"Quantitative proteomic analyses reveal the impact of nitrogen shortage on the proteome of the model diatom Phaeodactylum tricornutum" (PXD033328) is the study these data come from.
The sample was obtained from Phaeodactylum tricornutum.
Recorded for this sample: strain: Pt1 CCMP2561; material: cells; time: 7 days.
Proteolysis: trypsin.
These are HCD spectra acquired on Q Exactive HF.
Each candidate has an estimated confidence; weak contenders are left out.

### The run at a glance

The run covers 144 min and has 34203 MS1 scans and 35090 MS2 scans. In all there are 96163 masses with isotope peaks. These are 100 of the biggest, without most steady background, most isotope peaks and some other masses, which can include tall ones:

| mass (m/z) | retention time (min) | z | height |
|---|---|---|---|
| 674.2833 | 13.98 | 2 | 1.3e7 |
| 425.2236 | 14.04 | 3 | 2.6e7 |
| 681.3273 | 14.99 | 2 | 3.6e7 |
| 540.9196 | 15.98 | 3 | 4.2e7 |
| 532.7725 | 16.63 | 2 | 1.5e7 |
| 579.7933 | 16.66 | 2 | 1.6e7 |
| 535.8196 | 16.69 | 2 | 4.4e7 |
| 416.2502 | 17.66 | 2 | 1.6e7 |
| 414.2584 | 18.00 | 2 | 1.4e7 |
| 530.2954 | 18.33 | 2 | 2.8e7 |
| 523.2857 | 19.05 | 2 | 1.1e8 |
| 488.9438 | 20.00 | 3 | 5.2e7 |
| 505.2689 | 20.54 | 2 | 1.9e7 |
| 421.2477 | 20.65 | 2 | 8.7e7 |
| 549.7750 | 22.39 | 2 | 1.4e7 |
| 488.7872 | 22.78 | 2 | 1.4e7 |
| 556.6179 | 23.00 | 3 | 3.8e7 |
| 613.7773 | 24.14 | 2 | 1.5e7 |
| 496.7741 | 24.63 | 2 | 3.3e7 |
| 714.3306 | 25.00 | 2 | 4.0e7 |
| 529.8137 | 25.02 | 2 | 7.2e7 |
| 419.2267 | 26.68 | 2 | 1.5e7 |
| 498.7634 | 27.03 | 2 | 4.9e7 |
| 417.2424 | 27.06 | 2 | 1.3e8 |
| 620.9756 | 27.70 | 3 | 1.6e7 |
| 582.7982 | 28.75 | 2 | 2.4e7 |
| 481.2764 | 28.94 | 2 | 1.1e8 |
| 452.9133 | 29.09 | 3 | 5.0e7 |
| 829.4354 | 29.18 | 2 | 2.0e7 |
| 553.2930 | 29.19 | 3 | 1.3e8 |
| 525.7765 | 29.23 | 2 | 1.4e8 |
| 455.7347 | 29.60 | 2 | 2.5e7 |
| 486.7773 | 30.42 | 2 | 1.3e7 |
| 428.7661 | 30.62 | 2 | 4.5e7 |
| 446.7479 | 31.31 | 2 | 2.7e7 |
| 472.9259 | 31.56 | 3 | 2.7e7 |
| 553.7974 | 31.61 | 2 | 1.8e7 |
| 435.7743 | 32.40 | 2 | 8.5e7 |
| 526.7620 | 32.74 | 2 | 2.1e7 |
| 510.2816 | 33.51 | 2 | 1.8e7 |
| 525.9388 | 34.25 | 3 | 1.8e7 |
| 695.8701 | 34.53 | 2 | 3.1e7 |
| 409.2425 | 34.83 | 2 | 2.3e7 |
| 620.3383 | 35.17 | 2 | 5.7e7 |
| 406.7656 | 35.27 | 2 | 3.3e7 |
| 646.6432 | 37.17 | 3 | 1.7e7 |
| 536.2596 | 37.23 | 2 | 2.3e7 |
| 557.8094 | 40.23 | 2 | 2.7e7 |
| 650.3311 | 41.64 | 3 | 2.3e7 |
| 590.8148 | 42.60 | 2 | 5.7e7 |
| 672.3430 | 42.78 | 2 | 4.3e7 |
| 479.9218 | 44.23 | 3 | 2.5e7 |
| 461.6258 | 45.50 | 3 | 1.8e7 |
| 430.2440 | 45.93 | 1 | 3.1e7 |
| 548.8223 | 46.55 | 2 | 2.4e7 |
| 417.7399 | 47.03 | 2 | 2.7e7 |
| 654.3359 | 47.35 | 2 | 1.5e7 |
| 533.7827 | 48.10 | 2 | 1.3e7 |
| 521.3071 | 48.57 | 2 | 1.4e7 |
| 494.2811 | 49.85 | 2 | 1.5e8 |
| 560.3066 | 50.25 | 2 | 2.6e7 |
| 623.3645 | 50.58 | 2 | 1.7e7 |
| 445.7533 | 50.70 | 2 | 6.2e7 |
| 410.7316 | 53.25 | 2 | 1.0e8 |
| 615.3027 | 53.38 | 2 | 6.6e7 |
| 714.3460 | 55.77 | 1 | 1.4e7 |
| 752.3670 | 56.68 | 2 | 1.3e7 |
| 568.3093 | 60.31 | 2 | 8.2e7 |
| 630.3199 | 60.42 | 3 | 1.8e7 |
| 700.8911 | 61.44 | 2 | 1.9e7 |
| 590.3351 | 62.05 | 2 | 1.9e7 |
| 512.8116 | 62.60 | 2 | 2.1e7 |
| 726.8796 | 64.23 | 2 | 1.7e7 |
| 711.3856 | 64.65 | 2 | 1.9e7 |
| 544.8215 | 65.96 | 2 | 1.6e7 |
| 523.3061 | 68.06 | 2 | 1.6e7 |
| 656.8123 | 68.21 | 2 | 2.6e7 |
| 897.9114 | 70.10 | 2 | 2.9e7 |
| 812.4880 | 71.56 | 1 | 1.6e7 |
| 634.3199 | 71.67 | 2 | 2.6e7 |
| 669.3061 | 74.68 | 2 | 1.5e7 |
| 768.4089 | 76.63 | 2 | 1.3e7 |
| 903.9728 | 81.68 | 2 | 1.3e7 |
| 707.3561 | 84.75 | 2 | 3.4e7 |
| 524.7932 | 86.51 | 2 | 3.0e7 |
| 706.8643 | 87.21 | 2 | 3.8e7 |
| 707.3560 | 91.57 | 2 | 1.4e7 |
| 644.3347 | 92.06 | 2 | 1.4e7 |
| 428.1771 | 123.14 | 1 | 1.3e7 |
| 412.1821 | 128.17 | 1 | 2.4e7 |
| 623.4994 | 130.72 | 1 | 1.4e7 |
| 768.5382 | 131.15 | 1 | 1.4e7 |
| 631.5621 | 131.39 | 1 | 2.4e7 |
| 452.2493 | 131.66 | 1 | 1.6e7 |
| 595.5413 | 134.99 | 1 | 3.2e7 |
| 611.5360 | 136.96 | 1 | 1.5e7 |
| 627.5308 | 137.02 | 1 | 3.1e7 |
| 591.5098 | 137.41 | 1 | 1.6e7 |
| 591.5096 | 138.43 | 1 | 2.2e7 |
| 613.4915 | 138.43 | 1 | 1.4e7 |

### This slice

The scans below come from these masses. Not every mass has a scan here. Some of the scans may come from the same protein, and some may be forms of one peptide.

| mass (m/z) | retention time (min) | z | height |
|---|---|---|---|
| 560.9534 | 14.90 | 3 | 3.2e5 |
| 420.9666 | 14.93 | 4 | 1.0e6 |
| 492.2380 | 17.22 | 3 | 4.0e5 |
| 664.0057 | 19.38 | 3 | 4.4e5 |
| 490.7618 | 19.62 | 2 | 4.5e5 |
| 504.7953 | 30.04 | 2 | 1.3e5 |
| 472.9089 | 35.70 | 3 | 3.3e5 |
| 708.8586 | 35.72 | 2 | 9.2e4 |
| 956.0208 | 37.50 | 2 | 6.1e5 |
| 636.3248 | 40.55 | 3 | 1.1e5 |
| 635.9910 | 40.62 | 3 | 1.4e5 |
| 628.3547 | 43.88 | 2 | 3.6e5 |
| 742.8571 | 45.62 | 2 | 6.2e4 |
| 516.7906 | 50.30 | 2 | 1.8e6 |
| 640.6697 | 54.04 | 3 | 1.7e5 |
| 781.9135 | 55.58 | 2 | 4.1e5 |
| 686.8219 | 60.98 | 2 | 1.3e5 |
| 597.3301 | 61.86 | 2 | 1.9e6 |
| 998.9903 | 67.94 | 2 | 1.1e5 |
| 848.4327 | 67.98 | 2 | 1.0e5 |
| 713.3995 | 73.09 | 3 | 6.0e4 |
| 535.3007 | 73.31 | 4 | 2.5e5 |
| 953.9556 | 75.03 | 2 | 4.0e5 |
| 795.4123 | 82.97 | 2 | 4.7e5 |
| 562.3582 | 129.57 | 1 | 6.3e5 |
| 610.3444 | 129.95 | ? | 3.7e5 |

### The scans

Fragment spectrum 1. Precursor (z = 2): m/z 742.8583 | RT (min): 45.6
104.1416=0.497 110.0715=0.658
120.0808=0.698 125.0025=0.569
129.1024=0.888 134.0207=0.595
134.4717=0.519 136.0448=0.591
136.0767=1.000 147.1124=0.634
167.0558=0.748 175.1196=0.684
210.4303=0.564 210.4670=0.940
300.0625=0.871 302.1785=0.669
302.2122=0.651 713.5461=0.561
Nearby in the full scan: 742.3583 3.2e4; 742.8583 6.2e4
Plausible peptides: unidentified

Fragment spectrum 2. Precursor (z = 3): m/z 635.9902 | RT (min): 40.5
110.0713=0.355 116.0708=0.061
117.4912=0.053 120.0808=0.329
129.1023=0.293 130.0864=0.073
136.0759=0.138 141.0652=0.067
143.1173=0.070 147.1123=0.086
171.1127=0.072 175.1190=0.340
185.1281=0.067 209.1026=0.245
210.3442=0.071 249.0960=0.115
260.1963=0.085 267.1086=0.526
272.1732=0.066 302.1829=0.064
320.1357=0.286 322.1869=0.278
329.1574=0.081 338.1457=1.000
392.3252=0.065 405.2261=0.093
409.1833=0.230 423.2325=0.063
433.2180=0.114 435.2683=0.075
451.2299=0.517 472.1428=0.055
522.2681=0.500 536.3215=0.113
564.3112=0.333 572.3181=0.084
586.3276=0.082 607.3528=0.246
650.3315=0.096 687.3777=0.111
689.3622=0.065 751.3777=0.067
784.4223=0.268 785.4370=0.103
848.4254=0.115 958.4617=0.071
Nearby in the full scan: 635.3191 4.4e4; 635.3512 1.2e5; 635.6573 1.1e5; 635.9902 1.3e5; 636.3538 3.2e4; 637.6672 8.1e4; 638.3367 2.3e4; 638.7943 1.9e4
Plausible peptides:
  VVYHDSVTGVPTGLAM[+15.9949]SR picked at isotope +1 - fairly confident
Fragment ions: 175.1190: y1; 409.1833: y3; 650.3315: y6; 751.3777: y7; 848.4254: y8; 451.2299: b8++; 958.4617: b9; 586.3276: y6-CH4SO; 687.3777: y7-CH4SO; 110.0713: immonium H; 136.0759: immonium Y

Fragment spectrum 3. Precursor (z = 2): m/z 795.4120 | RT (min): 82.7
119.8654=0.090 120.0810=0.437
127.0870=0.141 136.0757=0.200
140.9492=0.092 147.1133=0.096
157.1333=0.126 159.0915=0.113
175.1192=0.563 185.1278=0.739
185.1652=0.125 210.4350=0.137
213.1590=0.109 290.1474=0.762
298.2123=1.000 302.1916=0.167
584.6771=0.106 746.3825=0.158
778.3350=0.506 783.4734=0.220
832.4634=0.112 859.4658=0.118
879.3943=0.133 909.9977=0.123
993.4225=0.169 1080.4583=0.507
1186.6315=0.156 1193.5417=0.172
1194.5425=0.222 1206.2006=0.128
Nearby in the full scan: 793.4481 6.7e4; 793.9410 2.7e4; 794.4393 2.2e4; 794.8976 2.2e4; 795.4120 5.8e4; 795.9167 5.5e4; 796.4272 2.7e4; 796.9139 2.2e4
Plausible peptides:
  LALVLSNTPFEDDR - confident
Fragment ions: 175.1192: y1; 290.1474: y2; 778.3350: y6; 879.3943: y7; 993.4225: y8; 1080.4583: y9; 1193.5417: y10; 185.1278: b2; 298.2123: b3; 157.1333: a2; 185.1652: internal-LV-CO; 213.1590: internal-LV; 120.0810: immonium F; 1194.5425: y10 M+1

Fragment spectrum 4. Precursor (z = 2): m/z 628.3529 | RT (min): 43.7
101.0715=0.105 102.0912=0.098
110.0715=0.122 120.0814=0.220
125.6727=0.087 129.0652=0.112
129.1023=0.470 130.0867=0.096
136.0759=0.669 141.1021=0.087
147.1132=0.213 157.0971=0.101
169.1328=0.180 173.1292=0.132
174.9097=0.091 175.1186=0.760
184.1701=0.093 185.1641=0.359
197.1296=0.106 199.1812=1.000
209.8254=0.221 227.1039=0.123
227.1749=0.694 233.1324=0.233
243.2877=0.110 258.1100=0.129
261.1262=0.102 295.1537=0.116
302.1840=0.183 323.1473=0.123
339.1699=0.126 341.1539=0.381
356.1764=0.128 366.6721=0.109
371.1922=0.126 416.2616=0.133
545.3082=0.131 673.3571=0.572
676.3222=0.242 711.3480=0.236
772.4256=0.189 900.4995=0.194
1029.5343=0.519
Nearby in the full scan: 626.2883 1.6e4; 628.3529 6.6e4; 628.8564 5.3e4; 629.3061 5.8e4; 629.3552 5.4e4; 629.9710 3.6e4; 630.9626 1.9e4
Plausible peptides:
  LLEQVQELQR - confident
Fragment ions: 175.1186: y1; 416.2616: y3; 545.3082: y4; 673.3571: y5; 772.4256: y6; 900.4995: y7; 1029.5343: y8; 227.1749: b2; 199.1812: a2; 258.1100: internal-EQ; 371.1922: internal-LEQ; 101.0715: immonium Q

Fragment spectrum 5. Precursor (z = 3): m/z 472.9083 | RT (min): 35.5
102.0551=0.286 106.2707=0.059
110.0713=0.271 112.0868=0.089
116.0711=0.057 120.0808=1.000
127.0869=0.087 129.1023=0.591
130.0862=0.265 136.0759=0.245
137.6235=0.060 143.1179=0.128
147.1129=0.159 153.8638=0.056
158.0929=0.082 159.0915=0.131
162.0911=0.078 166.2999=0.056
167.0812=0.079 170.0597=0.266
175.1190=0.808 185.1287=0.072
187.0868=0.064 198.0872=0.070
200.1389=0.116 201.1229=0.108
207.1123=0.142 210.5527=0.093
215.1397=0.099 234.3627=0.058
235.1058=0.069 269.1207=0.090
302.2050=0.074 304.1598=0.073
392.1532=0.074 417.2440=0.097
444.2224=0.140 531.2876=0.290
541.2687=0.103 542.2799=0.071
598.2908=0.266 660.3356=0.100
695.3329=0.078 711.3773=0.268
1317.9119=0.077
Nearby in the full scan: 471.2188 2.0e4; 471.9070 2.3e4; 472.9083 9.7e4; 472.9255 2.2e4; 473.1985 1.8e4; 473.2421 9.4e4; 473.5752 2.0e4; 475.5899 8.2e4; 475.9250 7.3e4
Plausible peptides:
  WKELEAENLER - confident
Fragment ions: 175.1190: y1; 304.1598: y2; 417.2440: y3; 531.2876: y4; 660.3356: y5; 158.0929: b2++; 444.2224: b3; 102.0551: immonium E; 112.0868: immonium R-NH3; 159.0915: immonium W

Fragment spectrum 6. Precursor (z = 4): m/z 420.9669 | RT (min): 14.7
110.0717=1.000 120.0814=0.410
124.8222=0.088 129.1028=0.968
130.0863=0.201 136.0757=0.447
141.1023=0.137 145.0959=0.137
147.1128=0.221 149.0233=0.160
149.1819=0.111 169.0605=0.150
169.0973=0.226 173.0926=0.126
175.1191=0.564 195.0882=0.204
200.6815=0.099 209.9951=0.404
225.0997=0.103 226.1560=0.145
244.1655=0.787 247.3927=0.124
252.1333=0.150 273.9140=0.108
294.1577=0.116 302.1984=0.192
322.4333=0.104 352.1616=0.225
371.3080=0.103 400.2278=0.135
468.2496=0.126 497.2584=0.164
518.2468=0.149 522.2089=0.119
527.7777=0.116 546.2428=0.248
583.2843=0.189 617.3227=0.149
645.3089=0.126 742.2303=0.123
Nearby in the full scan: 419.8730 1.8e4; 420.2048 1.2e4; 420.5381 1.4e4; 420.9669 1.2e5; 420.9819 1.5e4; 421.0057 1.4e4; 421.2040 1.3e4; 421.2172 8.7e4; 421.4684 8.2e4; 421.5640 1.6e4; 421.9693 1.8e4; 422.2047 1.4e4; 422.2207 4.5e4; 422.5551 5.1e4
Plausible peptides:
  GHVDHVPATALDSHPK - confident
Fragment ions: 147.1128: y1; 244.1655: y2; 583.2843: y5; 195.0882: b2; 294.1577: b3; 546.2428: b5; 645.3089: b6; 129.1028: y1-H2O; 130.0863: y1-NH3; 226.1560: y2-H2O; 518.2468: a5; 352.1616: internal-HVD; 110.0717: immonium H

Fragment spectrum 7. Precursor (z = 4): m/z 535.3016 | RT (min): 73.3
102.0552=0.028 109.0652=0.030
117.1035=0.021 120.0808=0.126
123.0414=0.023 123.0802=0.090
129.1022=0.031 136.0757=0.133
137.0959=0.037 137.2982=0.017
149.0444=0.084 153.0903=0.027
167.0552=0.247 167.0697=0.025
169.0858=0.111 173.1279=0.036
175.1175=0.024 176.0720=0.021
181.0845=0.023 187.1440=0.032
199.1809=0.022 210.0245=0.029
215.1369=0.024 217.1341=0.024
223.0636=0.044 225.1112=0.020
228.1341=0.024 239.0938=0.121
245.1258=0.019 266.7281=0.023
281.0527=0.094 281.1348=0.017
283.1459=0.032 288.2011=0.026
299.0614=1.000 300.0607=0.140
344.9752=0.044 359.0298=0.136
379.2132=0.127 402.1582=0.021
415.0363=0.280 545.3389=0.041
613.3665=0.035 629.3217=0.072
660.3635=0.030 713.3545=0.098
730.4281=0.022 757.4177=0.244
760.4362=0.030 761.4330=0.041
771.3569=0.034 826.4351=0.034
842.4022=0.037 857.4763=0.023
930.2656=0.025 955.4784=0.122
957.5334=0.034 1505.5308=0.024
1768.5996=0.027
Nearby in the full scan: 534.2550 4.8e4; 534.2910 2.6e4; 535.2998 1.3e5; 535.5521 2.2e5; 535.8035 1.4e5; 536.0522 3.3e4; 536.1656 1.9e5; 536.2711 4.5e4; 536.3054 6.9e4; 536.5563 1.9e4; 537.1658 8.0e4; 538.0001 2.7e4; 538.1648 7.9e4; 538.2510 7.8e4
Plausible peptides:
  LAQREDLEIISIPDELRK - fairly confident
Fragment ions: 545.3389: y4; 660.3635: y5; 757.4177: y6; 379.2132: y6++; 957.5334: y8; 713.3545: b6; 826.4351: b7; 955.4784: b8; 129.1022: y1-H2O; 102.0552: immonium E

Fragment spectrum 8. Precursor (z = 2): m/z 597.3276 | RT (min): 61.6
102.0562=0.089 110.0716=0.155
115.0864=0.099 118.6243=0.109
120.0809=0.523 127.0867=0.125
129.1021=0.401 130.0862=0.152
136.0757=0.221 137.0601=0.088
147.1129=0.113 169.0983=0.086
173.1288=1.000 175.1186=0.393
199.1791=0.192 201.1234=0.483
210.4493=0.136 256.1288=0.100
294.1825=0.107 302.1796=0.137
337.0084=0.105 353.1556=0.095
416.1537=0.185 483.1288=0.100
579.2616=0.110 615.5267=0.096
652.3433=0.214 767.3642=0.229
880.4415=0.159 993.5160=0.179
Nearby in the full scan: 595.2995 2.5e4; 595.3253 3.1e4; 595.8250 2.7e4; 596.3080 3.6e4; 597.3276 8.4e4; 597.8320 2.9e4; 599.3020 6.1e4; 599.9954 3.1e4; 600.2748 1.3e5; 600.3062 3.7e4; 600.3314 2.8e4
Plausible peptides:
  TVLIDASTAFR - confident
Fragment ions: 175.1186: y1; 652.3433: y6; 767.3642: y7; 880.4415: y8; 201.1234: b2; 173.1288: a2; 120.0809: immonium F

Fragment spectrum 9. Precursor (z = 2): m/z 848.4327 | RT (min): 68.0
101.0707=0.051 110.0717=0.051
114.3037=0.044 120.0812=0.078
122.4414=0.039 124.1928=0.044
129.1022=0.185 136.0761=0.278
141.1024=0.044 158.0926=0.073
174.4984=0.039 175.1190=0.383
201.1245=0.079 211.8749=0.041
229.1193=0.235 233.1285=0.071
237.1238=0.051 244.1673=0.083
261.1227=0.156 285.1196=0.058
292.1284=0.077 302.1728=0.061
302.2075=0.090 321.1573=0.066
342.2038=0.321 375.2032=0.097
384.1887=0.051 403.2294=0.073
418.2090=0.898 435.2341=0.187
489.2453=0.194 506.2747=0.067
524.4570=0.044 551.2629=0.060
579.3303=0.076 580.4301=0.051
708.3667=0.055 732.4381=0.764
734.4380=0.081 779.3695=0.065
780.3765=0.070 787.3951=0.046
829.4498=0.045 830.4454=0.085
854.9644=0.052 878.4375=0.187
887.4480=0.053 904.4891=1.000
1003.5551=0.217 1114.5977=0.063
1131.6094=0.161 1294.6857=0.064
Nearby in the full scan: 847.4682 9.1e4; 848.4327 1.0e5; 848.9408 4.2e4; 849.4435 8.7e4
Plausible peptides:
  VGGSTYQVPVEVTGFR - fairly confident
Fragment ions: 175.1190: y1; 579.3303: y5; 708.3667: y6; 904.4891: y8; 1003.5551: y9; 1131.6094: y10; 1294.6857: y11; 158.0926: y1-NH3; 1114.5977: y10-NH3; 384.1887: b5-H2O; 129.1022: a2; 101.0707: immonium Q; 120.0812: immonium F; 136.0761: immonium Y

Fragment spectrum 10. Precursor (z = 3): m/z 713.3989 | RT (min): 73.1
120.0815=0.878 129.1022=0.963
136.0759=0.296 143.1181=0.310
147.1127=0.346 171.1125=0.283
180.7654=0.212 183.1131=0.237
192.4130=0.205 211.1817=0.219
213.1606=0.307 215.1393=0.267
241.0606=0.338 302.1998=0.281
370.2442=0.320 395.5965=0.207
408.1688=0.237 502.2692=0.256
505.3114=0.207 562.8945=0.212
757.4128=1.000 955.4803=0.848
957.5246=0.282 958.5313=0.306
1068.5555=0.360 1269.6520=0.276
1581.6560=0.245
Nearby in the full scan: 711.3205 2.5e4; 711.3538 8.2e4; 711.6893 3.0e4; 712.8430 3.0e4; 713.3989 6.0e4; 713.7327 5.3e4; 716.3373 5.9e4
Same neutral mass as scan 7, at another charge and at about the same time. Shared peaks include scan 7's b8, y6 and y8.
Plausible peptides:
  LAQREDLEIISIPDELRK - fairly confident
Fragment ions: 147.1127: y1; 757.4128: y6; 957.5246: y8; 955.4803: b8; 1068.5555: b9; 129.1022: y1-H2O; 958.5313: y8 M+1

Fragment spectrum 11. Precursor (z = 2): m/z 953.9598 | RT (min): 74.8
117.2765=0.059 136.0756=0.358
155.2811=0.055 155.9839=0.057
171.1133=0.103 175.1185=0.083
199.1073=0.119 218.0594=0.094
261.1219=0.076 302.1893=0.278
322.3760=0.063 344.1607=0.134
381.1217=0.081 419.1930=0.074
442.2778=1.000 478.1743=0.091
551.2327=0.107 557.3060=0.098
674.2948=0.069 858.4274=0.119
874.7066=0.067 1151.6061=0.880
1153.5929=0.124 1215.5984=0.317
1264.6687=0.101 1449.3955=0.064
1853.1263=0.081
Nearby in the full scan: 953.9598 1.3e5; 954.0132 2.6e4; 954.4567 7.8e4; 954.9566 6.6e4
Plausible peptides:
  TPYGC[+57.0215]LPIM[+15.9949]SVDDGPLR - fairly confident
Fragment ions: 175.1185: y1; 442.2778: y4; 557.3060: y5; 858.4274: y8; 1215.5984: y11; 199.1073: b2; 419.1930: b4; 1151.6061: y11-CH4SO; 344.1607: b3-H2O; 674.2948: b6-H2O; 171.1133: a2; 218.0594: internal-GC[+57.0215]; 261.1219: internal-PY; 381.1217: internal-YGC[+57.0215]; 478.1743: internal-PYGC[+57.0215]; 136.0756: immonium Y

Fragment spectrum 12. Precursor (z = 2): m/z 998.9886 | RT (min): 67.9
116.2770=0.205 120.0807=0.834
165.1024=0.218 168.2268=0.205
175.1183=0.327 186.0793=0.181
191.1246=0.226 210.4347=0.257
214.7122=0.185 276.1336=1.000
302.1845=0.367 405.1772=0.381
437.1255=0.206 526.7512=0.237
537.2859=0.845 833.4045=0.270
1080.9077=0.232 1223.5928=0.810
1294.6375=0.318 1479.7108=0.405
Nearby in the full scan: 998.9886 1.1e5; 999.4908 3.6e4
Plausible peptides:
  FQELGQAYQVLSNEQSR - fairly confident
Fragment ions: 175.1183: y1; 833.4045: y7; 1223.5928: y10; 1294.6375: y11; 1479.7108: y13; 276.1336: b2; 405.1772: b3; 120.0807: immonium F

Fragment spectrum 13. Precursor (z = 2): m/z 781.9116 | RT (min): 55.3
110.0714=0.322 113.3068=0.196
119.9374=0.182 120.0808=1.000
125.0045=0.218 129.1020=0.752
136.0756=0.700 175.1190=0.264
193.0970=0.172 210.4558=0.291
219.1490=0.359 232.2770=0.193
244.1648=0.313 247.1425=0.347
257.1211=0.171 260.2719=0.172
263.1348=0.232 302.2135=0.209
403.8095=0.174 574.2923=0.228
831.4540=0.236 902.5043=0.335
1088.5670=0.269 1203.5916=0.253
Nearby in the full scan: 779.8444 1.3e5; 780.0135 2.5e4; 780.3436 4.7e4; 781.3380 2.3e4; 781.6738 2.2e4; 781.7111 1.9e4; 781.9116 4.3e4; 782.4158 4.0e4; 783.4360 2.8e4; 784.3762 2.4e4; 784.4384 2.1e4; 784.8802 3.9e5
Plausible peptides:
  VFIDGEAGTTGLQVR - fairly confident
Fragment ions: 175.1190: y1; 831.4540: y8; 902.5043: y9; 1088.5670: y11; 1203.5916: y12; 247.1425: b2; 219.1490: a2; 120.0808: immonium F

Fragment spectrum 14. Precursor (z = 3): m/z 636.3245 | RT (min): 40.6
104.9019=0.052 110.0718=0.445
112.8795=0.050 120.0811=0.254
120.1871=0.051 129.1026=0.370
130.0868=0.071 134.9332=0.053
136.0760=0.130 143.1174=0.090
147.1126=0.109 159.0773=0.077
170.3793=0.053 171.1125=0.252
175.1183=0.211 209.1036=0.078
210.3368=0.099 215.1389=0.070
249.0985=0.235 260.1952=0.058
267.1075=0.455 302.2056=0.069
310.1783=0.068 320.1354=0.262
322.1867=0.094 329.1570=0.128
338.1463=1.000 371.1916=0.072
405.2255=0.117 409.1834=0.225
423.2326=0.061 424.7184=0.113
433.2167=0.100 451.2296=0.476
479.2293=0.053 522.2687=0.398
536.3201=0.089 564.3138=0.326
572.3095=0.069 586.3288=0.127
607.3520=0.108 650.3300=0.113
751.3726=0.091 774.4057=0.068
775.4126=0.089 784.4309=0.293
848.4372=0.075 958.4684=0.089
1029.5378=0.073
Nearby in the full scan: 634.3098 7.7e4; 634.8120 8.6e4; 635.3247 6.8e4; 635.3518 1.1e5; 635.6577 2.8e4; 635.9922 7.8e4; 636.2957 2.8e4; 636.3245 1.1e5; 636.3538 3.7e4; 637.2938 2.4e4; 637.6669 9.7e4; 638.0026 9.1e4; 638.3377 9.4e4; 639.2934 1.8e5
Plausible peptides:
  VVYHDSVTGVPTGLAM[+15.9949]SR picked at isotope +2 - leaning
Fragment ions: 175.1183: y1; 409.1834: y3; 650.3300: y6; 751.3726: y7; 848.4372: y8; 424.7184: y8++; 451.2296: b8++; 958.4684: b9; 586.3288: y6-CH4SO; 784.4309: y8-CH4SO; 110.0718: immonium H; 136.0760: immonium Y

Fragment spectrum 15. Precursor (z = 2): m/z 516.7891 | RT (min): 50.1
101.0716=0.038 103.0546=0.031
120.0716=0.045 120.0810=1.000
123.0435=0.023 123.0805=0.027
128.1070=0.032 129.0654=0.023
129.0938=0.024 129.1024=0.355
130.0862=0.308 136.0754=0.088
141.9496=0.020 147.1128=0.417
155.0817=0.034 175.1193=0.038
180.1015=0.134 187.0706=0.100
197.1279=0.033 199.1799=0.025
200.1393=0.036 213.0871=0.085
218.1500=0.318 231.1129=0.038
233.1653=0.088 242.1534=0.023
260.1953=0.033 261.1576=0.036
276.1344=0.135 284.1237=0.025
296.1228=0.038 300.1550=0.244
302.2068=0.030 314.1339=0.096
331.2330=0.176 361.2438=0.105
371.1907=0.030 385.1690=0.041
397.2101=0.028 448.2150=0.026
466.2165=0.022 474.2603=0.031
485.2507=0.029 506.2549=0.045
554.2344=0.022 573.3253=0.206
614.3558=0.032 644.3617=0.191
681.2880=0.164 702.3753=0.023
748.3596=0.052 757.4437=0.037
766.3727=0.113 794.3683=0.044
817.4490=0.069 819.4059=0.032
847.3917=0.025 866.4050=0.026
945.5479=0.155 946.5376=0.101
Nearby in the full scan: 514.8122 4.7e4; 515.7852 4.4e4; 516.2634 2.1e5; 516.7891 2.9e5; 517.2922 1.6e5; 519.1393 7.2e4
Plausible peptides:
  GAFLAPDTLK - confident
Fragment ions: 147.1128: y1; 260.1953: y2; 361.2438: y3; 573.3253: y5; 644.3617: y6; 757.4437: y7; 129.0654: b2; 276.1344: b3; 129.1024: y1-H2O; 130.0862: y1-NH3; 101.0716: a2; 213.0871: internal-PD; 233.1653: internal-FL-CO; 261.1576: internal-FL; 284.1237: internal-APD; 296.1228: internal-PDT-H2O; 314.1339: internal-PDT; 385.1690: internal-APDT; 397.2101: internal-LAPD; 120.0810: immonium F

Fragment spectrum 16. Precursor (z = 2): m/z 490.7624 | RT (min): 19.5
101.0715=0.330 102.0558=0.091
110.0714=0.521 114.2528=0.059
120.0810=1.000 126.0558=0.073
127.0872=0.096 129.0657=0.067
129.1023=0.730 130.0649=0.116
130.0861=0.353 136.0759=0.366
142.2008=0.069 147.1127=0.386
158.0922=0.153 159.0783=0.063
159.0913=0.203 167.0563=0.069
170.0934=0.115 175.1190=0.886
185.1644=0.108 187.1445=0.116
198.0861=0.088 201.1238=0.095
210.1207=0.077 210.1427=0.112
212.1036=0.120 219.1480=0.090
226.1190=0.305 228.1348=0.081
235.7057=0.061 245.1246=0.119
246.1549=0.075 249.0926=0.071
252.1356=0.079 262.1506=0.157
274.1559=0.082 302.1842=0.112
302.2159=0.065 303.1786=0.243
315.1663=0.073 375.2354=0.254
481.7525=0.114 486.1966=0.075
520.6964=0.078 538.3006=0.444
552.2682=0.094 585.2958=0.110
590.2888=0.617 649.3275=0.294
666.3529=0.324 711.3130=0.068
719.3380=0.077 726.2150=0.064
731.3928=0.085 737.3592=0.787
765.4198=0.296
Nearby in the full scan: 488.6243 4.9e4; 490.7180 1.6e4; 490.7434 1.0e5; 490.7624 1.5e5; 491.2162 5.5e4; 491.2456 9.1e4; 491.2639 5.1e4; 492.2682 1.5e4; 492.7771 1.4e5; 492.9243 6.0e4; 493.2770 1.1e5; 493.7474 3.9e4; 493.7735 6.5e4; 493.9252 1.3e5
Plausible peptides:
  QSVQYLSR - confident
Fragment ions: 175.1190: y1; 262.1506: y2; 375.2354: y3; 538.3006: y4; 666.3529: y5; 765.4198: y6; 315.1663: b3; 158.0922: y1-NH3; 245.1246: y2-NH3; 649.3275: y5-NH3; 198.0861: b2-H2O; 101.0715: a1; 481.7525: precursor-H2O++; 136.0759: immonium Y

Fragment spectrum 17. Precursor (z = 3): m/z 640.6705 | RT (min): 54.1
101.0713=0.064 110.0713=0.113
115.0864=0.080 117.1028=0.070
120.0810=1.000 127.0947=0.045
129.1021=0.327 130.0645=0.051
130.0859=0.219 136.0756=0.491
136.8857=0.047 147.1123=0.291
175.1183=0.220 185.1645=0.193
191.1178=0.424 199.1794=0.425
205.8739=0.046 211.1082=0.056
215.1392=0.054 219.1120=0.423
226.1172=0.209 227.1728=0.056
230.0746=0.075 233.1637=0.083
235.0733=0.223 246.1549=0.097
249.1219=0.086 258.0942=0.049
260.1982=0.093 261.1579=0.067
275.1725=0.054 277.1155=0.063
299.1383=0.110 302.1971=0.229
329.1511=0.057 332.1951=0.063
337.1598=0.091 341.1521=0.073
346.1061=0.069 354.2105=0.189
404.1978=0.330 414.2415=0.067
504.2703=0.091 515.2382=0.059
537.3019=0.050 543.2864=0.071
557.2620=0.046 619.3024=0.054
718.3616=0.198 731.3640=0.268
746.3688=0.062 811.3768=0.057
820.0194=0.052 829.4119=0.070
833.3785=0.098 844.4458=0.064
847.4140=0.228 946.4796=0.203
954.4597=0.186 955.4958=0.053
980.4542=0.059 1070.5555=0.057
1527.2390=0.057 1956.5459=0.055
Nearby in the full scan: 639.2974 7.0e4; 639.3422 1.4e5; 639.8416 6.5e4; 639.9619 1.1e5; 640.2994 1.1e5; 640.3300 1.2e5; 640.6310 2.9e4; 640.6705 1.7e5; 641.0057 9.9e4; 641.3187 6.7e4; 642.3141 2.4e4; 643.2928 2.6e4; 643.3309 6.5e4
Plausible peptides: unassigned

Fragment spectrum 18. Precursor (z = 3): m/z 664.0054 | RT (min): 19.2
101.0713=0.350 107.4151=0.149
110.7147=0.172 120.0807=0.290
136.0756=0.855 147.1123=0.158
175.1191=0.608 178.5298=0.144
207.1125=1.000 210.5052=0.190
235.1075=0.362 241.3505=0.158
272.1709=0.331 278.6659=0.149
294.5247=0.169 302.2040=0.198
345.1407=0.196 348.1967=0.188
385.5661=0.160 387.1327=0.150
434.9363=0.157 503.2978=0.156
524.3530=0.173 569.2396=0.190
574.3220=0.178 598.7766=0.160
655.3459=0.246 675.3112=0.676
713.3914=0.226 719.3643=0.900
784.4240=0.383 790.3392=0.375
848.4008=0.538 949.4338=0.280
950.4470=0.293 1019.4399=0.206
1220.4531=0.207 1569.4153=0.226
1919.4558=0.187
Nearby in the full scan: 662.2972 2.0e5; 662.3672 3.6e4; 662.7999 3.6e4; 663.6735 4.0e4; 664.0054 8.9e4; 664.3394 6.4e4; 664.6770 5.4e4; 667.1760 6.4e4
Plausible peptides:
  IRVEQSAQQTESEQLSR picked at isotope +1 - fairly confident
Fragment ions: 175.1191: y1; 503.2978: y4; 719.3643: y6; 848.4008: y7; 713.3914: b6; 784.4240: b7; 348.1967: b6-H2O++; 345.1407: internal-EQS; 101.0713: immonium Q

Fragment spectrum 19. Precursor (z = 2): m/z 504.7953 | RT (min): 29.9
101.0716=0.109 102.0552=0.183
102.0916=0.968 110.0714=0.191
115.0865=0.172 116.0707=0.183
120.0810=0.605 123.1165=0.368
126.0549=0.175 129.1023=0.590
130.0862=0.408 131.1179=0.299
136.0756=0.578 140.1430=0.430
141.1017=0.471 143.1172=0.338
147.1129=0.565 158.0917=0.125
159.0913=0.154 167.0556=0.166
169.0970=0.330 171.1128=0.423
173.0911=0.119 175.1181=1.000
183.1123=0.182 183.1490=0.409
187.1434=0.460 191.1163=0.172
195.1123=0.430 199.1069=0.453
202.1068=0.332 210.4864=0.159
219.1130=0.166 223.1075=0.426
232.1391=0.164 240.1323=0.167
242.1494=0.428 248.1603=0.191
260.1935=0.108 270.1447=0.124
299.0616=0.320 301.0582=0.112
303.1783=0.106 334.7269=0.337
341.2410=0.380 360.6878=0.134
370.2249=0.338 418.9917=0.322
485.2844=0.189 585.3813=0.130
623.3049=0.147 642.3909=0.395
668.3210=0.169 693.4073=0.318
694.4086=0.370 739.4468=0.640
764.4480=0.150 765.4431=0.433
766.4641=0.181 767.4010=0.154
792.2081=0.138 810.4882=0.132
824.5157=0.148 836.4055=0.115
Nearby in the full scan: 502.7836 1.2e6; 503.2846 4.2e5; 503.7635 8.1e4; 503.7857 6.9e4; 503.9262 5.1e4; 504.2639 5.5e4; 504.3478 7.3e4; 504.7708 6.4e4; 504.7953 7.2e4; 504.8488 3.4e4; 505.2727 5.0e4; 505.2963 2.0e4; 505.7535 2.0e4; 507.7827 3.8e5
Plausible peptides:
  TPAPPTGLVR - fairly confident
Fragment ions: 175.1181: y1; 642.3909: y6; 739.4468: y7; 370.2249: y7++; 199.1069: b2; 270.1447: b3; 158.0917: y1-NH3; 171.1128: a2; 242.1494: a3

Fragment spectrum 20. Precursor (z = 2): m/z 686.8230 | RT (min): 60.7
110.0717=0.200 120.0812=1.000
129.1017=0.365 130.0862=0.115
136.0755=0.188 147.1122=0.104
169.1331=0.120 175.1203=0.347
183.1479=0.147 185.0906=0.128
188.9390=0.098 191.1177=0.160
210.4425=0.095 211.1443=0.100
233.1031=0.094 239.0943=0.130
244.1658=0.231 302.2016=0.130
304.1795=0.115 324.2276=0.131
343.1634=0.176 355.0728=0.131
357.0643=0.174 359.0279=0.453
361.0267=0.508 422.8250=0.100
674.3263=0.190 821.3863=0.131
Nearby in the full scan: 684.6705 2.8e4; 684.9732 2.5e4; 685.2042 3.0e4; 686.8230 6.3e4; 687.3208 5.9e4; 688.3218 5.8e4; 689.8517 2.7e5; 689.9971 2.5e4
Plausible peptides: not identified

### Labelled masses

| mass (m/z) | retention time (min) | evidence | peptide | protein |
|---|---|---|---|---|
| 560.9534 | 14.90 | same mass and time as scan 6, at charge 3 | GHVDHVPATALDSHPK | Glutathione S-transferase (A0A8J9XAF6) |
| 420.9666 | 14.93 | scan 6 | GHVDHVPATALDSHPK | Glutathione S-transferase (A0A8J9XAF6) |
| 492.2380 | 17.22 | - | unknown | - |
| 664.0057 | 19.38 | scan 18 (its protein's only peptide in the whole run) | IRVEQSAQQTESEQLSR picked at isotope +1 | SUF system FeS cluster assembly SufBD core domain-containing protein (A0A8J9X561) (rests on one peptide) |
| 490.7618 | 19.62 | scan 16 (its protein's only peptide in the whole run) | QSVQYLSR | SUF system FeS cluster assembly SufBD core domain-containing protein (A0A8J9X561) (rests on one peptide) |
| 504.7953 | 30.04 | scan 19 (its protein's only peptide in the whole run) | TPAPPTGLVR | PhoD-like phosphatase metallophosphatase domain-containing protein (A0A8J9SJM4) (rests on one peptide) |
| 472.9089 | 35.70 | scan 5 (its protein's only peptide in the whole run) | WKELEAENLER | HMG box domain-containing protein (B7GDS2) (rests on one peptide) |
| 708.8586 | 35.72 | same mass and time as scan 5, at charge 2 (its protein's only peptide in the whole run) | WKELEAENLER | HMG box domain-containing protein (B7GDS2) (rests on one peptide) |
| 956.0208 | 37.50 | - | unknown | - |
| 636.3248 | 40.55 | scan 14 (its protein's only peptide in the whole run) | VVYHDSVTGVPTGLAM[+15.9949]SR picked at isotope +2 (uncertain) | PPM-type phosphatase domain-containing protein (B7G092), if the peptide is right (rests on one peptide) |
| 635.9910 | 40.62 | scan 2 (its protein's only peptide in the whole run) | VVYHDSVTGVPTGLAM[+15.9949]SR picked at isotope +1 | PPM-type phosphatase domain-containing protein (B7G092) (rests on one peptide) |
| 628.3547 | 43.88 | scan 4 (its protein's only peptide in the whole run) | LLEQVQELQR | Uncharacterized protein (B7G727) (rests on one peptide) |
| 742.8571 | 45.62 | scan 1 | unknown | - |
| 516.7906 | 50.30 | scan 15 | GAFLAPDTLK | Semialdehyde dehydrogenase NAD-binding domain-containing protein (B5Y408) |
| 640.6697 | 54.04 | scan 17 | unknown | - |
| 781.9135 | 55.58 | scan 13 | VFIDGEAGTTGLQVR | Semialdehyde dehydrogenase NAD-binding domain-containing protein (B5Y408) |
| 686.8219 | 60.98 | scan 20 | unknown | - |
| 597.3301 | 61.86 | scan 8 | TVLIDASTAFR | Semialdehyde dehydrogenase NAD-binding domain-containing protein (B5Y408) |
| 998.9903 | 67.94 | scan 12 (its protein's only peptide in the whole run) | FQELGQAYQVLSNEQSR | J domain-containing protein (A0A8J9TB96) (rests on one peptide) |
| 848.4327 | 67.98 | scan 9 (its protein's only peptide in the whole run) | VGGSTYQVPVEVTGFR | rps7 (rests on one peptide) |
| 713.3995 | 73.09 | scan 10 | LAQREDLEIISIPDELRK | Semialdehyde dehydrogenase NAD-binding domain-containing protein (B5Y408) |
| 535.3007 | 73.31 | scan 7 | LAQREDLEIISIPDELRK | Semialdehyde dehydrogenase NAD-binding domain-containing protein (B5Y408) |
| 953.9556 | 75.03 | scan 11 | TPYGC[+57.0215]LPIM[+15.9949]SVDDGPLR | Glutathione S-transferase (A0A8J9XAF6) |
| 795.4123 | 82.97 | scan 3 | LALVLSNTPFEDDR | Glutathione S-transferase (A0A8J9XAF6) |
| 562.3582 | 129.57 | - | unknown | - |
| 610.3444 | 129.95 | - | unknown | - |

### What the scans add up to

- Scans 3, 6 and 11: 3 peptides of Glutathione S-transferase (PTTT1_LOCUS40471, A0A8J9XAF6). These scans cover residues 23-36, 49-65 and 187-202 of its 225 residues.
- Scans 7, 8, 10, 13 and 15: 4 peptides of Semialdehyde dehydrogenase NAD-binding domain-containing protein (PHATR_36913, B5Y408). These scans cover residues 41-55, 58-75, 113-123 and 296-305 of its 357 residues.
- Scans 16 and 18: 2 peptides of SUF system FeS cluster assembly SufBD core domain-containing protein (PTTT1_LOCUS32182, A0A8J9X561). These scans cover residues 258-265 and 566-582 of its 691 residues.